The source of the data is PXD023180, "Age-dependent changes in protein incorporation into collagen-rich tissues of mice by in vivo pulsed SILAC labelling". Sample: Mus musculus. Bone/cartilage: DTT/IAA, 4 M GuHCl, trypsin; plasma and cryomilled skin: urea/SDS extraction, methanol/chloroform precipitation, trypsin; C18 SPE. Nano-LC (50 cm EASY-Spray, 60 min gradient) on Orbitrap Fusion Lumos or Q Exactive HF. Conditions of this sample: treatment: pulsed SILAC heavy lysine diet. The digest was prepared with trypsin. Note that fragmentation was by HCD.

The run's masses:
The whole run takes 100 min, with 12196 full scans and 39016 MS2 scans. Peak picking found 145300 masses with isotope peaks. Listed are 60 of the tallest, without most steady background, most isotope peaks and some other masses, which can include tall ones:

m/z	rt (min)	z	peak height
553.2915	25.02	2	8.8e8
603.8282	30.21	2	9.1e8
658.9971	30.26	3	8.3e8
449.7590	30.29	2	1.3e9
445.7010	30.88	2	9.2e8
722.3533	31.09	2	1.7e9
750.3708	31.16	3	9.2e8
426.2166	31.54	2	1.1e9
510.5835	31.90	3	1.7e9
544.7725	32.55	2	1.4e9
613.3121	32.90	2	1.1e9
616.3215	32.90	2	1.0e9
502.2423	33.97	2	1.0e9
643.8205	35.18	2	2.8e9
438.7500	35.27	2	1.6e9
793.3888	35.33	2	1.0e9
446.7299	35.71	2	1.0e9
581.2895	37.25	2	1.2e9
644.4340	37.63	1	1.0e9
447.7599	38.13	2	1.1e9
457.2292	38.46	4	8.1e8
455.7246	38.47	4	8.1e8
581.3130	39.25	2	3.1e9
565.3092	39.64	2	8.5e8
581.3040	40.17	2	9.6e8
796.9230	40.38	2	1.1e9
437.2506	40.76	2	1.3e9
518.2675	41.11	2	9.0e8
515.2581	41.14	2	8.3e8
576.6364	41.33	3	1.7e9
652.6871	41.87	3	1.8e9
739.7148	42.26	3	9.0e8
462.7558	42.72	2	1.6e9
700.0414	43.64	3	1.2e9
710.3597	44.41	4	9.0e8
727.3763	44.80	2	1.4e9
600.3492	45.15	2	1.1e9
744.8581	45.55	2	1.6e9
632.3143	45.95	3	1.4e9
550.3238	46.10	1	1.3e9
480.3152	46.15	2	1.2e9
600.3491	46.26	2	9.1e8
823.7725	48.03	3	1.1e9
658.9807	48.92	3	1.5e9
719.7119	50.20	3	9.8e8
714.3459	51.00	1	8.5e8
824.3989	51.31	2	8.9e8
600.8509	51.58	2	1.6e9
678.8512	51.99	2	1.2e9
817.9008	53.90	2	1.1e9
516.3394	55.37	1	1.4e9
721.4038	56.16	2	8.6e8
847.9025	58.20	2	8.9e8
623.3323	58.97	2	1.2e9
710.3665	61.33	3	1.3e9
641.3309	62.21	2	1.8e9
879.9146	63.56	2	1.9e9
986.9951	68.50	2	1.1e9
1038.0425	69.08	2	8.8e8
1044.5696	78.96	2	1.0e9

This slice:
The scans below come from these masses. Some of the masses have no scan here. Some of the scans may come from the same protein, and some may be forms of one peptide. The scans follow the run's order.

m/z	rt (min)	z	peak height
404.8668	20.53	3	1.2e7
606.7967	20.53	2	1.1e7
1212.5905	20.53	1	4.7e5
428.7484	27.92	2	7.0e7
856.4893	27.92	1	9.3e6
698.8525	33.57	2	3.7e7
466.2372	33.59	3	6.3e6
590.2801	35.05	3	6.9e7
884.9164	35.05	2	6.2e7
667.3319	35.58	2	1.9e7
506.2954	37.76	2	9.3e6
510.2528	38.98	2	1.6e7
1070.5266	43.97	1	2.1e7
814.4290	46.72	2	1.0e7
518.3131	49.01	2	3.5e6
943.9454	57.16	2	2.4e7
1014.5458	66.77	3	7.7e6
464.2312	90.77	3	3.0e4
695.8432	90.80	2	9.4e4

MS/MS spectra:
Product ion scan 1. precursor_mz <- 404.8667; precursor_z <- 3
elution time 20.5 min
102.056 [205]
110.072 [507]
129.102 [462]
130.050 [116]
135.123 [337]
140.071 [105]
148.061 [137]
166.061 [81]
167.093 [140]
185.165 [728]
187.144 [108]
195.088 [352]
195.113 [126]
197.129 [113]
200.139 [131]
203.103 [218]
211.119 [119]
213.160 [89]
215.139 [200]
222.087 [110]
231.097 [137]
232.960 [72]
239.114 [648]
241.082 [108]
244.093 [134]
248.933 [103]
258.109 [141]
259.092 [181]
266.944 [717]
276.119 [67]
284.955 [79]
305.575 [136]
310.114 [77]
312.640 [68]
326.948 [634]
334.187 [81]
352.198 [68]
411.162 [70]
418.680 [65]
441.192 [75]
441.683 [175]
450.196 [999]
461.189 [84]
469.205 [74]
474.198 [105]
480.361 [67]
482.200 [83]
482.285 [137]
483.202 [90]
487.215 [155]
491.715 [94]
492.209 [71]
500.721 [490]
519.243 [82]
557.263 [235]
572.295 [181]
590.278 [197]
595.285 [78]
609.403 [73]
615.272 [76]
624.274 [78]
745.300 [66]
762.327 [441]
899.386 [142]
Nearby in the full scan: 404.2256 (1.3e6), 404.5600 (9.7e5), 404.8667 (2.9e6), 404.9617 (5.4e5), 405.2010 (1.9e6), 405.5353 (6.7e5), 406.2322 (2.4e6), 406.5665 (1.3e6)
Top hit: VITHGDAKDQE (almost certain)
Protein: Myosin regulatory light chain 11 (Myl11, P97457)
Peaks accounted for:
* 148.061 = y1
* 276.119 = y2
* 519.243 = y4
* 590.278 = y5
* 762.327 = y7
* 899.386 = y8
* 450.196 = y8++
* 500.721 = y9++
* 557.263 = y10++
* 213.160 = b2
* 130.050 = y1-H2O
* 258.109 = y2-H2O
* 259.092 = y2-NH3
* 745.300 = y7-NH3
* 441.192 = y8-H2O++
* 441.683 = y8-NH3++
* 491.715 = y9-H2O++
* 492.209 = y9-NH3++
* 185.165 = a2
* 167.093 = HG-CO internal
* 187.144 = IT-CO internal
* 195.088 = HG internal
* 197.129 = IT-H2O internal
* 200.139 = AK internal
* 211.119 = TH-CO internal
* 215.139 = IT internal
* 239.114 = TH internal
* 244.093 = DQ internal
* 310.114 = HGD internal
* 334.187 = ITH-H2O internal
* 352.198 = ITH internal
* 411.162 = THGD internal
* 102.056 = imm(E)
* 110.072 = imm(H)

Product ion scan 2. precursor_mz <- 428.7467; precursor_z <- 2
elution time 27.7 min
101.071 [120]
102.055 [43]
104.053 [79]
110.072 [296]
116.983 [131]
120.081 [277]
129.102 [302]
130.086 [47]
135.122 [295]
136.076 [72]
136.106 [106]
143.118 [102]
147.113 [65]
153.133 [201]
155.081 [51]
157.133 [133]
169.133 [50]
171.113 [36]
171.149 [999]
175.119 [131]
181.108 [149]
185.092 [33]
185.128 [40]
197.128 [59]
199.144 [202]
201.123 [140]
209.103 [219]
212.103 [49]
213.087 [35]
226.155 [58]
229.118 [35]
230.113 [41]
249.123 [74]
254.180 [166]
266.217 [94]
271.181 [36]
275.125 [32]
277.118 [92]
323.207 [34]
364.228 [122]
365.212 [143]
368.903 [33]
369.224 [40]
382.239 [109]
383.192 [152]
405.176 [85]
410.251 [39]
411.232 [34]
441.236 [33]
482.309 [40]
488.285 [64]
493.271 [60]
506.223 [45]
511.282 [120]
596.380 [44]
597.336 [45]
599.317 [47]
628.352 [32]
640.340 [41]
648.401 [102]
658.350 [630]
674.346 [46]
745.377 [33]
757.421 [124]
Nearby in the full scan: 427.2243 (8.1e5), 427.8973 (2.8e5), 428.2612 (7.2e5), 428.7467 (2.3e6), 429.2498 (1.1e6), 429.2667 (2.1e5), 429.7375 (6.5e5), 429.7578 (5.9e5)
Top hit: VVFEQTK(+6.02) (almost certain)
Protein: Triosephosphate isomerase (Tpi1, P17751)
Peaks accounted for:
* 153.133 = y1
* 254.180 = y2
* 382.239 = y3
* 511.282 = y4
* 658.350 = y5
* 757.421 = y6
* 199.144 = b2
* 135.122 = y1-H2O
* 136.106 = y1-NH3
* 364.228 = y3-H2O
* 365.212 = y3-NH3
* 493.271 = y4-H2O
* 640.340 = y5-H2O
* 171.149 = a2
* 212.103 = QT-H2O internal
* 230.113 = QT internal
* 249.123 = FE-CO internal
* 277.118 = FE internal
* 405.176 = FEQ internal
* 506.223 = FEQT internal
* 101.071 = imm(Q)
* 102.055 = imm(E)
* 120.081 = imm(F)

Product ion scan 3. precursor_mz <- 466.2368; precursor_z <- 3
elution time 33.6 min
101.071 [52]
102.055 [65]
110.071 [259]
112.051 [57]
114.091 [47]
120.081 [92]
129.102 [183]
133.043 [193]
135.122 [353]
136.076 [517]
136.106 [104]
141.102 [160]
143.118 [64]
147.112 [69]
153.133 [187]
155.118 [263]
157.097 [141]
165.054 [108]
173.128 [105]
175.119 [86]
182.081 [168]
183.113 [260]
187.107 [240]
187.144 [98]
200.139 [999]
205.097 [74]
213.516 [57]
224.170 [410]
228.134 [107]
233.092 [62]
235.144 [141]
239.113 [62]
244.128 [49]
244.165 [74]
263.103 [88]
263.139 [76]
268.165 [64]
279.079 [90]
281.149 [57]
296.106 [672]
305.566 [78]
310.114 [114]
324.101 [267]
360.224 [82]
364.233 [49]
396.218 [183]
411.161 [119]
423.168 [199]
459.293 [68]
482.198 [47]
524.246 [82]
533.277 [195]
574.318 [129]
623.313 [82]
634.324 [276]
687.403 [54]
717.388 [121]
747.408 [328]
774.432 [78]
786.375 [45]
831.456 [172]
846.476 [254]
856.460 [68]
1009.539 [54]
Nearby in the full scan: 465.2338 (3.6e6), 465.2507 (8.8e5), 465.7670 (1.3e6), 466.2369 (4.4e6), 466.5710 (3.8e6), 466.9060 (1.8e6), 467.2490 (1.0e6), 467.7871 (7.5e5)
Top hit: NIC(+57.02)YVITHGDAK(+6.02) (almost certain)
Protein: Myosin regulatory light chain 11 (Myl11, P97457)
Peaks accounted for:
* 153.133 = y1
* 224.170 = y2
* 396.218 = y4
* 533.277 = y5
* 634.324 = y6
* 747.408 = y7
* 846.476 = y8
* 1009.539 = y9
* 228.134 = b2
* 135.122 = y1-H2O
* 136.106 = y1-NH3
* 200.139 = a2
* 310.114 = HGD internal
* 411.161 = THGD internal
* 423.168 = C(+57.02)YV internal
* 110.071 = imm(H)
* 133.043 = imm(C(cam))
* 136.076 = imm(Y)

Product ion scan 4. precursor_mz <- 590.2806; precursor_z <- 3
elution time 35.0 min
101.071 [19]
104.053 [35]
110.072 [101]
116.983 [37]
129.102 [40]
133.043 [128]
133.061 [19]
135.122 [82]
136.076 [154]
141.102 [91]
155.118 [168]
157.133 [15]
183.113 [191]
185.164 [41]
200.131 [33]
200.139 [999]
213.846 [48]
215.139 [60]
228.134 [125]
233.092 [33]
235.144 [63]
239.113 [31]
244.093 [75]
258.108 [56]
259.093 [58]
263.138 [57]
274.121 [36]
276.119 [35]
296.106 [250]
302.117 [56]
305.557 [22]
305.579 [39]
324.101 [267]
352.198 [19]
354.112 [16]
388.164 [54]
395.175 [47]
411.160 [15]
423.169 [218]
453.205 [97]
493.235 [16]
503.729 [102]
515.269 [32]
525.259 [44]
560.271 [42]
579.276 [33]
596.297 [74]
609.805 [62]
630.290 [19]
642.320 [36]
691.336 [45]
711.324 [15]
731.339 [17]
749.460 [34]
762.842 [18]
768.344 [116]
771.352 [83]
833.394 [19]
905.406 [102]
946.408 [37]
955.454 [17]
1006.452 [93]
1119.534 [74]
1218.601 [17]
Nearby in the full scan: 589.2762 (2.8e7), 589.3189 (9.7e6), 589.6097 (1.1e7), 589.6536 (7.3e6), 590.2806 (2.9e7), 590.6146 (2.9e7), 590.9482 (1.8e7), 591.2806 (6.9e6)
Relative to scan 3, the neutral mass is about 372.13 Da heavier. The peaks in common include scan 3's b2. Shifted by that mass: that scan's y1 to 525.259 (y4 here), y2 to 596.297 (y5 here), y4 to 768.344 (y7 here), y5 to 905.406 (y8 here), y6 to 1006.452 (y9 here).
Top hit: NIC(+57.02)YVITHGDAK(+6.02)DQE (almost certain)
Protein: Myosin regulatory light chain 11 (Myl11, P97457)
Peaks accounted for:
* 276.119 = y2
* 525.259 = y4
* 596.297 = y5
* 711.324 = y6
* 768.344 = y7
* 905.406 = y8
* 453.205 = y8++
* 1006.452 = y9
* 503.729 = y9++
* 1119.534 = y10
* 560.271 = y10++
* 1218.601 = y11
* 609.805 = y11++
* 691.336 = y12++
* 771.352 = y13++
* 228.134 = b2
* 388.164 = b3
* 258.108 = y2-H2O
* 259.093 = y2-NH3
* 579.276 = y5-NH3
* 762.842 = y13-NH3++
* 200.139 = a2
* 215.139 = IT internal
* 235.144 = YV-CO internal
* 239.113 = TH internal
* 244.093 = DQ internal
* 263.138 = YV internal
* 274.121 = IC(+57.02) internal
* 296.106 = C(+57.02)Y-CO internal
* 324.101 = C(+57.02)Y internal
* 352.198 = ITH internal
* 411.160 = THGD internal
* 423.169 = C(+57.02)YV internal
* 101.071 = imm(Q)
* 110.072 = imm(H)
* 133.043 = imm(C(cam))
* 136.076 = imm(Y)

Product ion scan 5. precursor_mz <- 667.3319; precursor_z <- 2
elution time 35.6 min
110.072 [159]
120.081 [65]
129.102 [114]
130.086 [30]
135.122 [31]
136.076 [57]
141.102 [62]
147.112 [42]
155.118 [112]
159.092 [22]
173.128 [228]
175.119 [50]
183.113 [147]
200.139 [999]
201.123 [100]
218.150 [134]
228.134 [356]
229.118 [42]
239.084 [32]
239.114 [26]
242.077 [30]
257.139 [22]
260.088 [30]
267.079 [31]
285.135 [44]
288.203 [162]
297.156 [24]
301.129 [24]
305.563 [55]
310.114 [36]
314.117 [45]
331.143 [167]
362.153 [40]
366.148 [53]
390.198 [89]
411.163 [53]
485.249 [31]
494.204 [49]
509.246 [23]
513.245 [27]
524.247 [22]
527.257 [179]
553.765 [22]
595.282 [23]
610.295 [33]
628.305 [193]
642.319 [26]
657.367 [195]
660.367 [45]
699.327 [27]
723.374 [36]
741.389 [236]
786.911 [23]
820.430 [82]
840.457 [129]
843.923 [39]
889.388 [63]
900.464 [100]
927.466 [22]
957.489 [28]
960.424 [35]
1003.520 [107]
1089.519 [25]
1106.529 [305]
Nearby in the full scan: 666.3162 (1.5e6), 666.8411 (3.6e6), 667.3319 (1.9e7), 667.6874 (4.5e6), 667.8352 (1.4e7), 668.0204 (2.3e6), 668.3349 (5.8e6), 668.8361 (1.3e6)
Top hit: NICYVITHGDAK (almost certain)
Protein: Myosin regulatory light chain 11 (Myl11, P97457)
Peaks accounted for:
* 147.112 = y1
* 218.150 = y2
* 390.198 = y4
* 527.257 = y5
* 628.305 = y6
* 741.389 = y7
* 840.457 = y8
* 1003.520 = y9
* 1106.529 = y10
* 553.765 = y10++
* 228.134 = b2
* 331.143 = b3
* 494.204 = b4
* 129.102 = y1-H2O
* 130.086 = y1-NH3
* 201.123 = y2-NH3
* 509.246 = y5-H2O
* 610.295 = y6-H2O
* 723.374 = y7-H2O
* 314.117 = b3-NH3
* 200.139 = a2
* 239.084 = CY-CO internal
* 239.114 = TH internal
* 267.079 = CY internal
* 310.114 = HGD internal
* 366.148 = CYV internal
* 411.163 = THGD internal
* 110.072 = imm(H)
* 136.076 = imm(Y)

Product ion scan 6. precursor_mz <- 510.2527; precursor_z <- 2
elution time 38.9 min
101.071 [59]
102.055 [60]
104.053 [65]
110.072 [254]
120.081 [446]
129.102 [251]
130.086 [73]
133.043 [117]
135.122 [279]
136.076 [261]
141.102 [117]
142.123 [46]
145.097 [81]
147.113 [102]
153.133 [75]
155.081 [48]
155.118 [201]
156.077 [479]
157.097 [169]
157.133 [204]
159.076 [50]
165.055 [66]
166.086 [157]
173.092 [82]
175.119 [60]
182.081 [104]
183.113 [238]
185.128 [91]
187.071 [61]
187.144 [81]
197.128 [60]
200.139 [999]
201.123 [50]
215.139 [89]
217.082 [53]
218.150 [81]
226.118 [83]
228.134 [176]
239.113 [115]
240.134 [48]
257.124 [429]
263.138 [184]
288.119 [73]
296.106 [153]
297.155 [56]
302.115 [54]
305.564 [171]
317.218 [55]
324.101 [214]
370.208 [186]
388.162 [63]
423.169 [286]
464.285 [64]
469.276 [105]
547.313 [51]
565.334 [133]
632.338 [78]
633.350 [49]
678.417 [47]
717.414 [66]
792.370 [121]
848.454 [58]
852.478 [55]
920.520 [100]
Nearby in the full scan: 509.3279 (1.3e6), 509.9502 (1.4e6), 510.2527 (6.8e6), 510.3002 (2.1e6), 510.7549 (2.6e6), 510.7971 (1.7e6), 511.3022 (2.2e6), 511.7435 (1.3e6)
Against scan 3, the neutral mass is about 377.20 Da lighter. The peaks in common include that scan's b2. Shifted by that mass: that scan's y5 to 156.077 (y1 here), y6 to 257.124 (y2 here), y7 to 370.208 (y3 here), y8 to 469.276 (y4 here), y9 to 632.338 (y5 here).
Top hit: NIC(+57.02)YVITH (highly likely); alternatively NLC(+57.02)YVITH (less likely)
Protein: Myosin regulatory light chain 11 (Myl11, P97457) (or a close relative)
Fragments explained for the leading candidate:
* 156.077 = y1
* 257.124 = y2
* 370.208 = y3
* 469.276 = y4
* 632.338 = y5
* 792.370 = y6
* 228.134 = b2
* 388.162 = b3
* 239.113 = y2-H2O
* 200.139 = a2
* 423.169 = C(+57.02)YV internal
* 110.072 = imm(H)
* 133.043 = imm(C(cam))
* 136.076 = imm(Y)

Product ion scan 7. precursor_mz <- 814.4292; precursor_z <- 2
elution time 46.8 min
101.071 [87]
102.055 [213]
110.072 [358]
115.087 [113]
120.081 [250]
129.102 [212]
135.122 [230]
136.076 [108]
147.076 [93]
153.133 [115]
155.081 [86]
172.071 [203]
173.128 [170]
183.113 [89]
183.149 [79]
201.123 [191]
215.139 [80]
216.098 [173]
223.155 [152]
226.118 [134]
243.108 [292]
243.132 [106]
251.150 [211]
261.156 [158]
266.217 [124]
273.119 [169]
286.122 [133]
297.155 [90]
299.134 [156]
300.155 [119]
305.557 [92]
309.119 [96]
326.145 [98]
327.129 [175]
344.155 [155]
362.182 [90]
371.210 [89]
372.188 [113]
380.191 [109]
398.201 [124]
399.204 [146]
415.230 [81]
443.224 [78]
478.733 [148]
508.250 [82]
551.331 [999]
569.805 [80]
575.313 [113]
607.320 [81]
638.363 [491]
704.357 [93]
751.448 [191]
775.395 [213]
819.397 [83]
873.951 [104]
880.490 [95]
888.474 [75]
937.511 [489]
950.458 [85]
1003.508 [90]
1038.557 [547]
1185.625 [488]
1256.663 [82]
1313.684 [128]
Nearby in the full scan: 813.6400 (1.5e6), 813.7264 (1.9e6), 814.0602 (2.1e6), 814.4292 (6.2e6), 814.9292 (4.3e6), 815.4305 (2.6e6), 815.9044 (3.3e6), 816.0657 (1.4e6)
Top hit: VTNGAFTGEISPGMIK(+6.02) (almost certain)
Protein: Triosephosphate isomerase (Tpi1, P17751)
Peaks accounted for:
* 153.133 = y1
* 266.217 = y2
* 551.331 = y5
* 638.363 = y6
* 751.448 = y7
* 880.490 = y8
* 937.511 = y9
* 1038.557 = y10
* 1185.625 = y11
* 1256.663 = y12
* 1313.684 = y13
* 201.123 = b2
* 372.188 = b4
* 443.224 = b5
* 135.122 = y1-H2O
* 183.113 = b2-H2O
* 297.155 = b3-H2O
* 173.128 = a2
* 415.230 = a5
* 155.081 = PG internal
* 172.071 = NG internal
* 215.139 = EI-CO internal
* 216.098 = TN internal
* 243.108 = NGA internal
* 243.132 = EI internal
* 273.119 = TNG internal
* 286.122 = PGM internal
* 300.155 = GEI internal
* 344.155 = TNGA internal
* 399.204 = PGMI internal
* 102.055 = imm(E)
* 120.081 = imm(F)

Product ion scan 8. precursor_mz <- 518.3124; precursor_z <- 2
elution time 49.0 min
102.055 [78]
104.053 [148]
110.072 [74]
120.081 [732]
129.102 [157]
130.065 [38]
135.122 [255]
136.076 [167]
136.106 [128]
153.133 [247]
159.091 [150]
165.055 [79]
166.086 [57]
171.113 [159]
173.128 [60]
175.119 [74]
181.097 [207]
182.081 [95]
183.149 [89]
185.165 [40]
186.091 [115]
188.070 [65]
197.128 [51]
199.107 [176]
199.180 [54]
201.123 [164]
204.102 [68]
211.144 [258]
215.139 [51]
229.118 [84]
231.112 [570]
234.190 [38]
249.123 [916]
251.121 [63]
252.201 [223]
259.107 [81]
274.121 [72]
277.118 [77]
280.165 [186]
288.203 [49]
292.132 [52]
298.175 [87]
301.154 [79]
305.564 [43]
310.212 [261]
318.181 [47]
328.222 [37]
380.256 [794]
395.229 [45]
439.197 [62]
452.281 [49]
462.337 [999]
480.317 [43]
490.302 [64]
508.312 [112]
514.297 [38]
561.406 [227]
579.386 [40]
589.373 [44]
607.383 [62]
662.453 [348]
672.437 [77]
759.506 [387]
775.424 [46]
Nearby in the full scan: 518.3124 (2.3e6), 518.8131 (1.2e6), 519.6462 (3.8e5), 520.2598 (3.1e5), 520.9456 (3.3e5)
Top hit: EFPTVPLVK(+6.02) (almost certain)
Protein: UTP--glucose-1-phosphate uridylyltransferase (Ugp2, Q91ZJ5)
Peaks accounted for:
* 153.133 = y1
* 252.201 = y2
* 462.337 = y4
* 561.406 = y5
* 662.453 = y6
* 759.506 = y7
* 380.256 = y7++
* 277.118 = b2
* 135.122 = y1-H2O
* 136.106 = y1-NH3
* 234.190 = y2-H2O
* 259.107 = b2-H2O
* 102.055 = a1
* 249.123 = a2
* 171.113 = PT-CO internal
* 173.128 = TV-CO internal
* 181.097 = PT-H2O internal
* 183.149 = PL-CO internal
* 197.128 = VP internal
* 199.107 = PT internal
* 201.123 = TV internal
* 211.144 = PL internal
* 280.165 = PTV-H2O internal
* 298.175 = PTV internal
* 310.212 = VPL internal
* 395.229 = PTVP internal
* 508.312 = PTVPL internal
* 607.383 = PTVPLV internal
* 120.081 = imm(F)

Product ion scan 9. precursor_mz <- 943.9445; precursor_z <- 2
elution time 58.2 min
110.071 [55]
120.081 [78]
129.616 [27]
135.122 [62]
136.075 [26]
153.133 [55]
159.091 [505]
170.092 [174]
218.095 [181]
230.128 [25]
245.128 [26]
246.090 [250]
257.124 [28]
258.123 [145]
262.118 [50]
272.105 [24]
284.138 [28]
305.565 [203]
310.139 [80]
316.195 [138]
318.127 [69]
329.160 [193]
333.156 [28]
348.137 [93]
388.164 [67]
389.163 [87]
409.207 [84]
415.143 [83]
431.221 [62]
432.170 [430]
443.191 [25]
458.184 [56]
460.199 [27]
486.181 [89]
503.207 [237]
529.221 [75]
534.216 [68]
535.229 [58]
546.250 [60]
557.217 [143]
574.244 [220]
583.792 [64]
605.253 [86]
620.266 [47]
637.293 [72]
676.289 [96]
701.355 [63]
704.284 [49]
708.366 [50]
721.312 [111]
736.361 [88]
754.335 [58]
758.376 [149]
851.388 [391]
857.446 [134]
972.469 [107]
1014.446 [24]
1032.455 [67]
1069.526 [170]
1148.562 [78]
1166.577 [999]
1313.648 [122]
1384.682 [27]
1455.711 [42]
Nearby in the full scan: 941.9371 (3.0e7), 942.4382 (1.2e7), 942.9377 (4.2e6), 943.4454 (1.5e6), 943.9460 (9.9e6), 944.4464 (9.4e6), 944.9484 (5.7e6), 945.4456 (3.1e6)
Top hit: NMWAAFPPDVGGNVDYK(+6.02) (almost certain)
Protein: Myosin regulatory light chain 11 (Myl11, P97457)
Peaks accounted for:
* 153.133 = y1
* 316.195 = y2
* 431.221 = y3
* 701.355 = y6
* 758.376 = y7
* 857.446 = y8
* 972.469 = y9
* 1069.526 = y10
* 1166.577 = y11
* 583.792 = y11++
* 1313.648 = y12
* 1384.682 = y13
* 1455.711 = y14
* 246.090 = b2
* 432.170 = b3
* 503.207 = b4
* 574.244 = b5
* 721.312 = b6
* 135.122 = y1-H2O
* 1148.562 = y11-H2O
* 415.143 = b3-NH3
* 486.181 = b4-NH3
* 557.217 = b5-NH3
* 704.284 = b6-NH3
* 218.095 = a2
* 546.250 = a5
* 230.128 = WA-CO internal
* 245.128 = FP internal
* 258.123 = WA internal
* 310.139 = PPD internal
* 318.127 = MW internal
* 329.160 = WAA internal
* 389.163 = MWA internal
* 409.207 = PPDV internal
* 460.199 = MWAA internal
* 120.081 = imm(F)
* 136.075 = imm(Y)
* 159.091 = imm(W)

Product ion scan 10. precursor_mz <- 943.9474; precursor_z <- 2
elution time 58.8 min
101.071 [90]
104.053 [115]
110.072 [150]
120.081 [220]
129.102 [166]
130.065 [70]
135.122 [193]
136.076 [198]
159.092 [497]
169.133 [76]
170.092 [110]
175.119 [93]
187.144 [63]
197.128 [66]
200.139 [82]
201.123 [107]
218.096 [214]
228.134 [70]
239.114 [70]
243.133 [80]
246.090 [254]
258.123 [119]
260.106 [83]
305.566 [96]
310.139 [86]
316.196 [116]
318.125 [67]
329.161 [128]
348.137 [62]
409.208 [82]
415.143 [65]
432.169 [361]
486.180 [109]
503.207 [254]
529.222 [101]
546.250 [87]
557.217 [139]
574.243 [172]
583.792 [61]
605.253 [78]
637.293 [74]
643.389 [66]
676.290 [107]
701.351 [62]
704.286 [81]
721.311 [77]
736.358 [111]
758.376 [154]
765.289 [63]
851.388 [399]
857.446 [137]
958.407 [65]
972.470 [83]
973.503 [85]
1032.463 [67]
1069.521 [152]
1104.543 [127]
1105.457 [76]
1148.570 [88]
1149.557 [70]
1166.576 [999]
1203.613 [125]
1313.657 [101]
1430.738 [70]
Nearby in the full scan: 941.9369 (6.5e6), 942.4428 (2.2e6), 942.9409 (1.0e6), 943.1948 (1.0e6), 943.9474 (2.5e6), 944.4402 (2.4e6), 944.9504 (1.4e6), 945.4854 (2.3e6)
Same precursor as scan 9. Recurring here: that scan's y2, y6, y7, y8, y9, y10, y11 and y11++.
Top hit: NMWAAFPPDVGGNVDYK(+6.02) (almost certain)
Protein: Myosin regulatory light chain 11 (Myl11, P97457)
Peaks accounted for:
* 316.196 = y2
* 701.351 = y6
* 758.376 = y7
* 857.446 = y8
* 972.470 = y9
* 1069.521 = y10
* 1166.576 = y11
* 583.792 = y11++
* 246.090 = b2
* 432.169 = b3
* 503.207 = b4
* 574.243 = b5
* 721.311 = b6
* 135.122 = y1-H2O
* 1148.570 = y11-H2O
* 1149.557 = y11-NH3
* 415.143 = b3-NH3
* 486.180 = b4-NH3
* 557.217 = b5-NH3
* 704.286 = b6-NH3
* 218.096 = a2
* 546.250 = a5
* 258.123 = WA internal
* 310.139 = PPD internal
* 318.125 = MW internal
* 329.161 = WAA internal
* 409.208 = PPDV internal
* 104.053 = imm(M)
* 120.081 = imm(F)
* 136.076 = imm(Y)
* 159.092 = imm(W)

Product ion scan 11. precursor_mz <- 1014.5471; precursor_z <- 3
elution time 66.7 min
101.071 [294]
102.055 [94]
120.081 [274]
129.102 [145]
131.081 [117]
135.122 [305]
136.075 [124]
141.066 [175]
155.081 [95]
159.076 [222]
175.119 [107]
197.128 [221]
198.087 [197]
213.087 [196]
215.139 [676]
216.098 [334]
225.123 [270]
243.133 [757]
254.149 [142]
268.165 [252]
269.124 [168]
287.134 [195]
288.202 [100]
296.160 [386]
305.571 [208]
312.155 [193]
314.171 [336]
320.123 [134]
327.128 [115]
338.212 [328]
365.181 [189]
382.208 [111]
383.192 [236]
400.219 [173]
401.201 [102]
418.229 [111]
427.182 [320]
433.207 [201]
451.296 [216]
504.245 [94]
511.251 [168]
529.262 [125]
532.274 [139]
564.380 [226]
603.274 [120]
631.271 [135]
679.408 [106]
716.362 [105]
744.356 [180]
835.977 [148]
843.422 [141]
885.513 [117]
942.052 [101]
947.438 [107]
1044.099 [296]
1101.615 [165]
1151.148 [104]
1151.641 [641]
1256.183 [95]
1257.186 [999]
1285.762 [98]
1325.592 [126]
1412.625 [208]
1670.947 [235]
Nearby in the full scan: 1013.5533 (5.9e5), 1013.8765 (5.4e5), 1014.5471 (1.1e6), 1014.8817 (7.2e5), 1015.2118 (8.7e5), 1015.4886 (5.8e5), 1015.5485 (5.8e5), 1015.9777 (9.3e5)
Top hit: ELASQPDVDGFLVGGASLK(+6.02)PEFVDIINAK(+6.02) (almost certain)
Protein: Triosephosphate isomerase (Tpi1, P17751)
Peaks accounted for:
* 338.212 = y3
* 451.296 = y4
* 564.380 = y5
* 679.408 = y6
* 1151.641 = y10
* 1285.762 = y11
* 1670.947 = y16
* 835.977 = y16++
* 885.513 = y17++
* 942.052 = y18++
* 1044.099 = y20++
* 1101.615 = y21++
* 1151.148 = y22++
* 1257.186 = y24++
* 243.133 = b2
* 314.171 = b3
* 401.201 = b4
* 529.262 = b5
* 135.122 = y1-H2O
* 225.123 = b2-H2O
* 296.160 = b3-H2O
* 383.192 = b4-H2O
* 511.251 = b5-H2O
* 102.055 = a1
* 215.139 = a2
* 131.081 = AS-CO internal
* 141.066 = AS-H2O internal
* 159.076 = AS internal
* 198.087 = SQ-H2O internal
* 213.087 = PD internal
* 216.098 = SQ internal
* 269.124 = ASQ-H2O internal
* 287.134 = ASQ internal
* 312.155 = PDV internal
* 320.123 = DGF internal
* 400.219 = LASQ internal
* 427.182 = PDVD internal
* 433.207 = DGFL internal
* 631.271 = PDVDGF internal
* 101.071 = imm(Q)
* 120.081 = imm(F)

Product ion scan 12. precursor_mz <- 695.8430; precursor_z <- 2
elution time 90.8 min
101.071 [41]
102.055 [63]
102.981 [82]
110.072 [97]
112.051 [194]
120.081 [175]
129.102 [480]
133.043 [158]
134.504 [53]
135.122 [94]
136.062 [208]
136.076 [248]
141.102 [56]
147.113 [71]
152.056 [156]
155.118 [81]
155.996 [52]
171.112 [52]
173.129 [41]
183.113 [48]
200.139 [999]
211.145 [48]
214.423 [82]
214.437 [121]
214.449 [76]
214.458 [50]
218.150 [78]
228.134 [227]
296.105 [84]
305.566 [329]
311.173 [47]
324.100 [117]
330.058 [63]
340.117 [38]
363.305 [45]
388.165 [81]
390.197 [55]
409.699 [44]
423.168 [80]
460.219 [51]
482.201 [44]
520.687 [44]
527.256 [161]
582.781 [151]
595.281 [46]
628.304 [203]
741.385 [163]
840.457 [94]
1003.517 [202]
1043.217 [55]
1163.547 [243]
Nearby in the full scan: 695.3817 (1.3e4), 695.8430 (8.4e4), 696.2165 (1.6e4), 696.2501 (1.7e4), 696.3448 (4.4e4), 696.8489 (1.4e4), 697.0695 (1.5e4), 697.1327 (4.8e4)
Against scan 5, the neutral mass is about 57.02 Da heavier. The peaks in common include scan 5's y1, y2, y4, y5, y6, y7, y8 and y9. Moved by the same mass: scan 5's b3 to 388.165, y10 to 1163.547.
Top hit: NIC(+57.02)YVITHGDAK (almost certain)
Protein: Myosin regulatory light chain 11 (Myl11, P97457)
Peaks accounted for:
* 147.113 = y1
* 218.150 = y2
* 390.197 = y4
* 527.256 = y5
* 628.304 = y6
* 741.385 = y7
* 840.457 = y8
* 1003.517 = y9
* 1163.547 = y10
* 228.134 = b2
* 388.165 = b3
* 129.102 = y1-H2O
* 200.139 = a2
* 296.105 = C(+57.02)Y-CO internal
* 324.100 = C(+57.02)Y internal
* 423.168 = C(+57.02)YV internal
* 110.072 = imm(H)
* 133.043 = imm(C(cam))
* 136.076 = imm(Y)

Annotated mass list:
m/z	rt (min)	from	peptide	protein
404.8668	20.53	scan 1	VITHGDAKDQE	Myl11
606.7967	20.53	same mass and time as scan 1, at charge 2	VITHGDAKDQE	Myl11
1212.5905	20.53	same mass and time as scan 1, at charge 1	VITHGDAKDQE	Myl11
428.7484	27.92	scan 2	VVFEQTK(+6.02)	Tpi1
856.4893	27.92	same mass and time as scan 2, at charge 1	VVFEQTK(+6.02)	Tpi1
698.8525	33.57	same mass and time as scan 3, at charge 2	NIC(+57.02)YVITHGDAK(+6.02)	Myl11
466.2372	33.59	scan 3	NIC(+57.02)YVITHGDAK(+6.02)	Myl11
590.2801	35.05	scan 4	NIC(+57.02)YVITHGDAK(+6.02)DQE	Myl11
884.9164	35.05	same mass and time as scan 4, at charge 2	NIC(+57.02)YVITHGDAK(+6.02)DQE	Myl11
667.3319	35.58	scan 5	NICYVITHGDAK	Myl11
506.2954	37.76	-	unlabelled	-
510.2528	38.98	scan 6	NIC(+57.02)YVITH	Myl11 (or a close relative)
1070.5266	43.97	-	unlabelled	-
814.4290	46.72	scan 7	VTNGAFTGEISPGMIK(+6.02)	Tpi1
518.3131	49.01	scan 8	EFPTVPLVK(+6.02)	Ugp2
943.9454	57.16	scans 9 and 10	NMWAAFPPDVGGNVDYK(+6.02)	Myl11
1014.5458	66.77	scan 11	ELASQPDVDGFLVGGASLK(+6.02)PEFVDIINAK(+6.02)	Tpi1
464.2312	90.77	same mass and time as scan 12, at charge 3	NIC(+57.02)YVITHGDAK	Myl11
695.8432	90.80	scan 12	NIC(+57.02)YVITHGDAK	Myl11

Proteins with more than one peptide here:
- Scans 1, 3, 4, 5, 6, 9, 10 and 12: 5 peptides of Myosin regulatory light chain 11 (Myl11, P97457). These scans cover residues 138-169 of its 169 residues. 1 of the peptides could also come from a close relative.
- Scans 2, 7 and 11: 3 peptides of Triosephosphate isomerase (Tpi1, P17751). These scans cover residues 70-85, 143-149 and 220-248 of its 249 residues.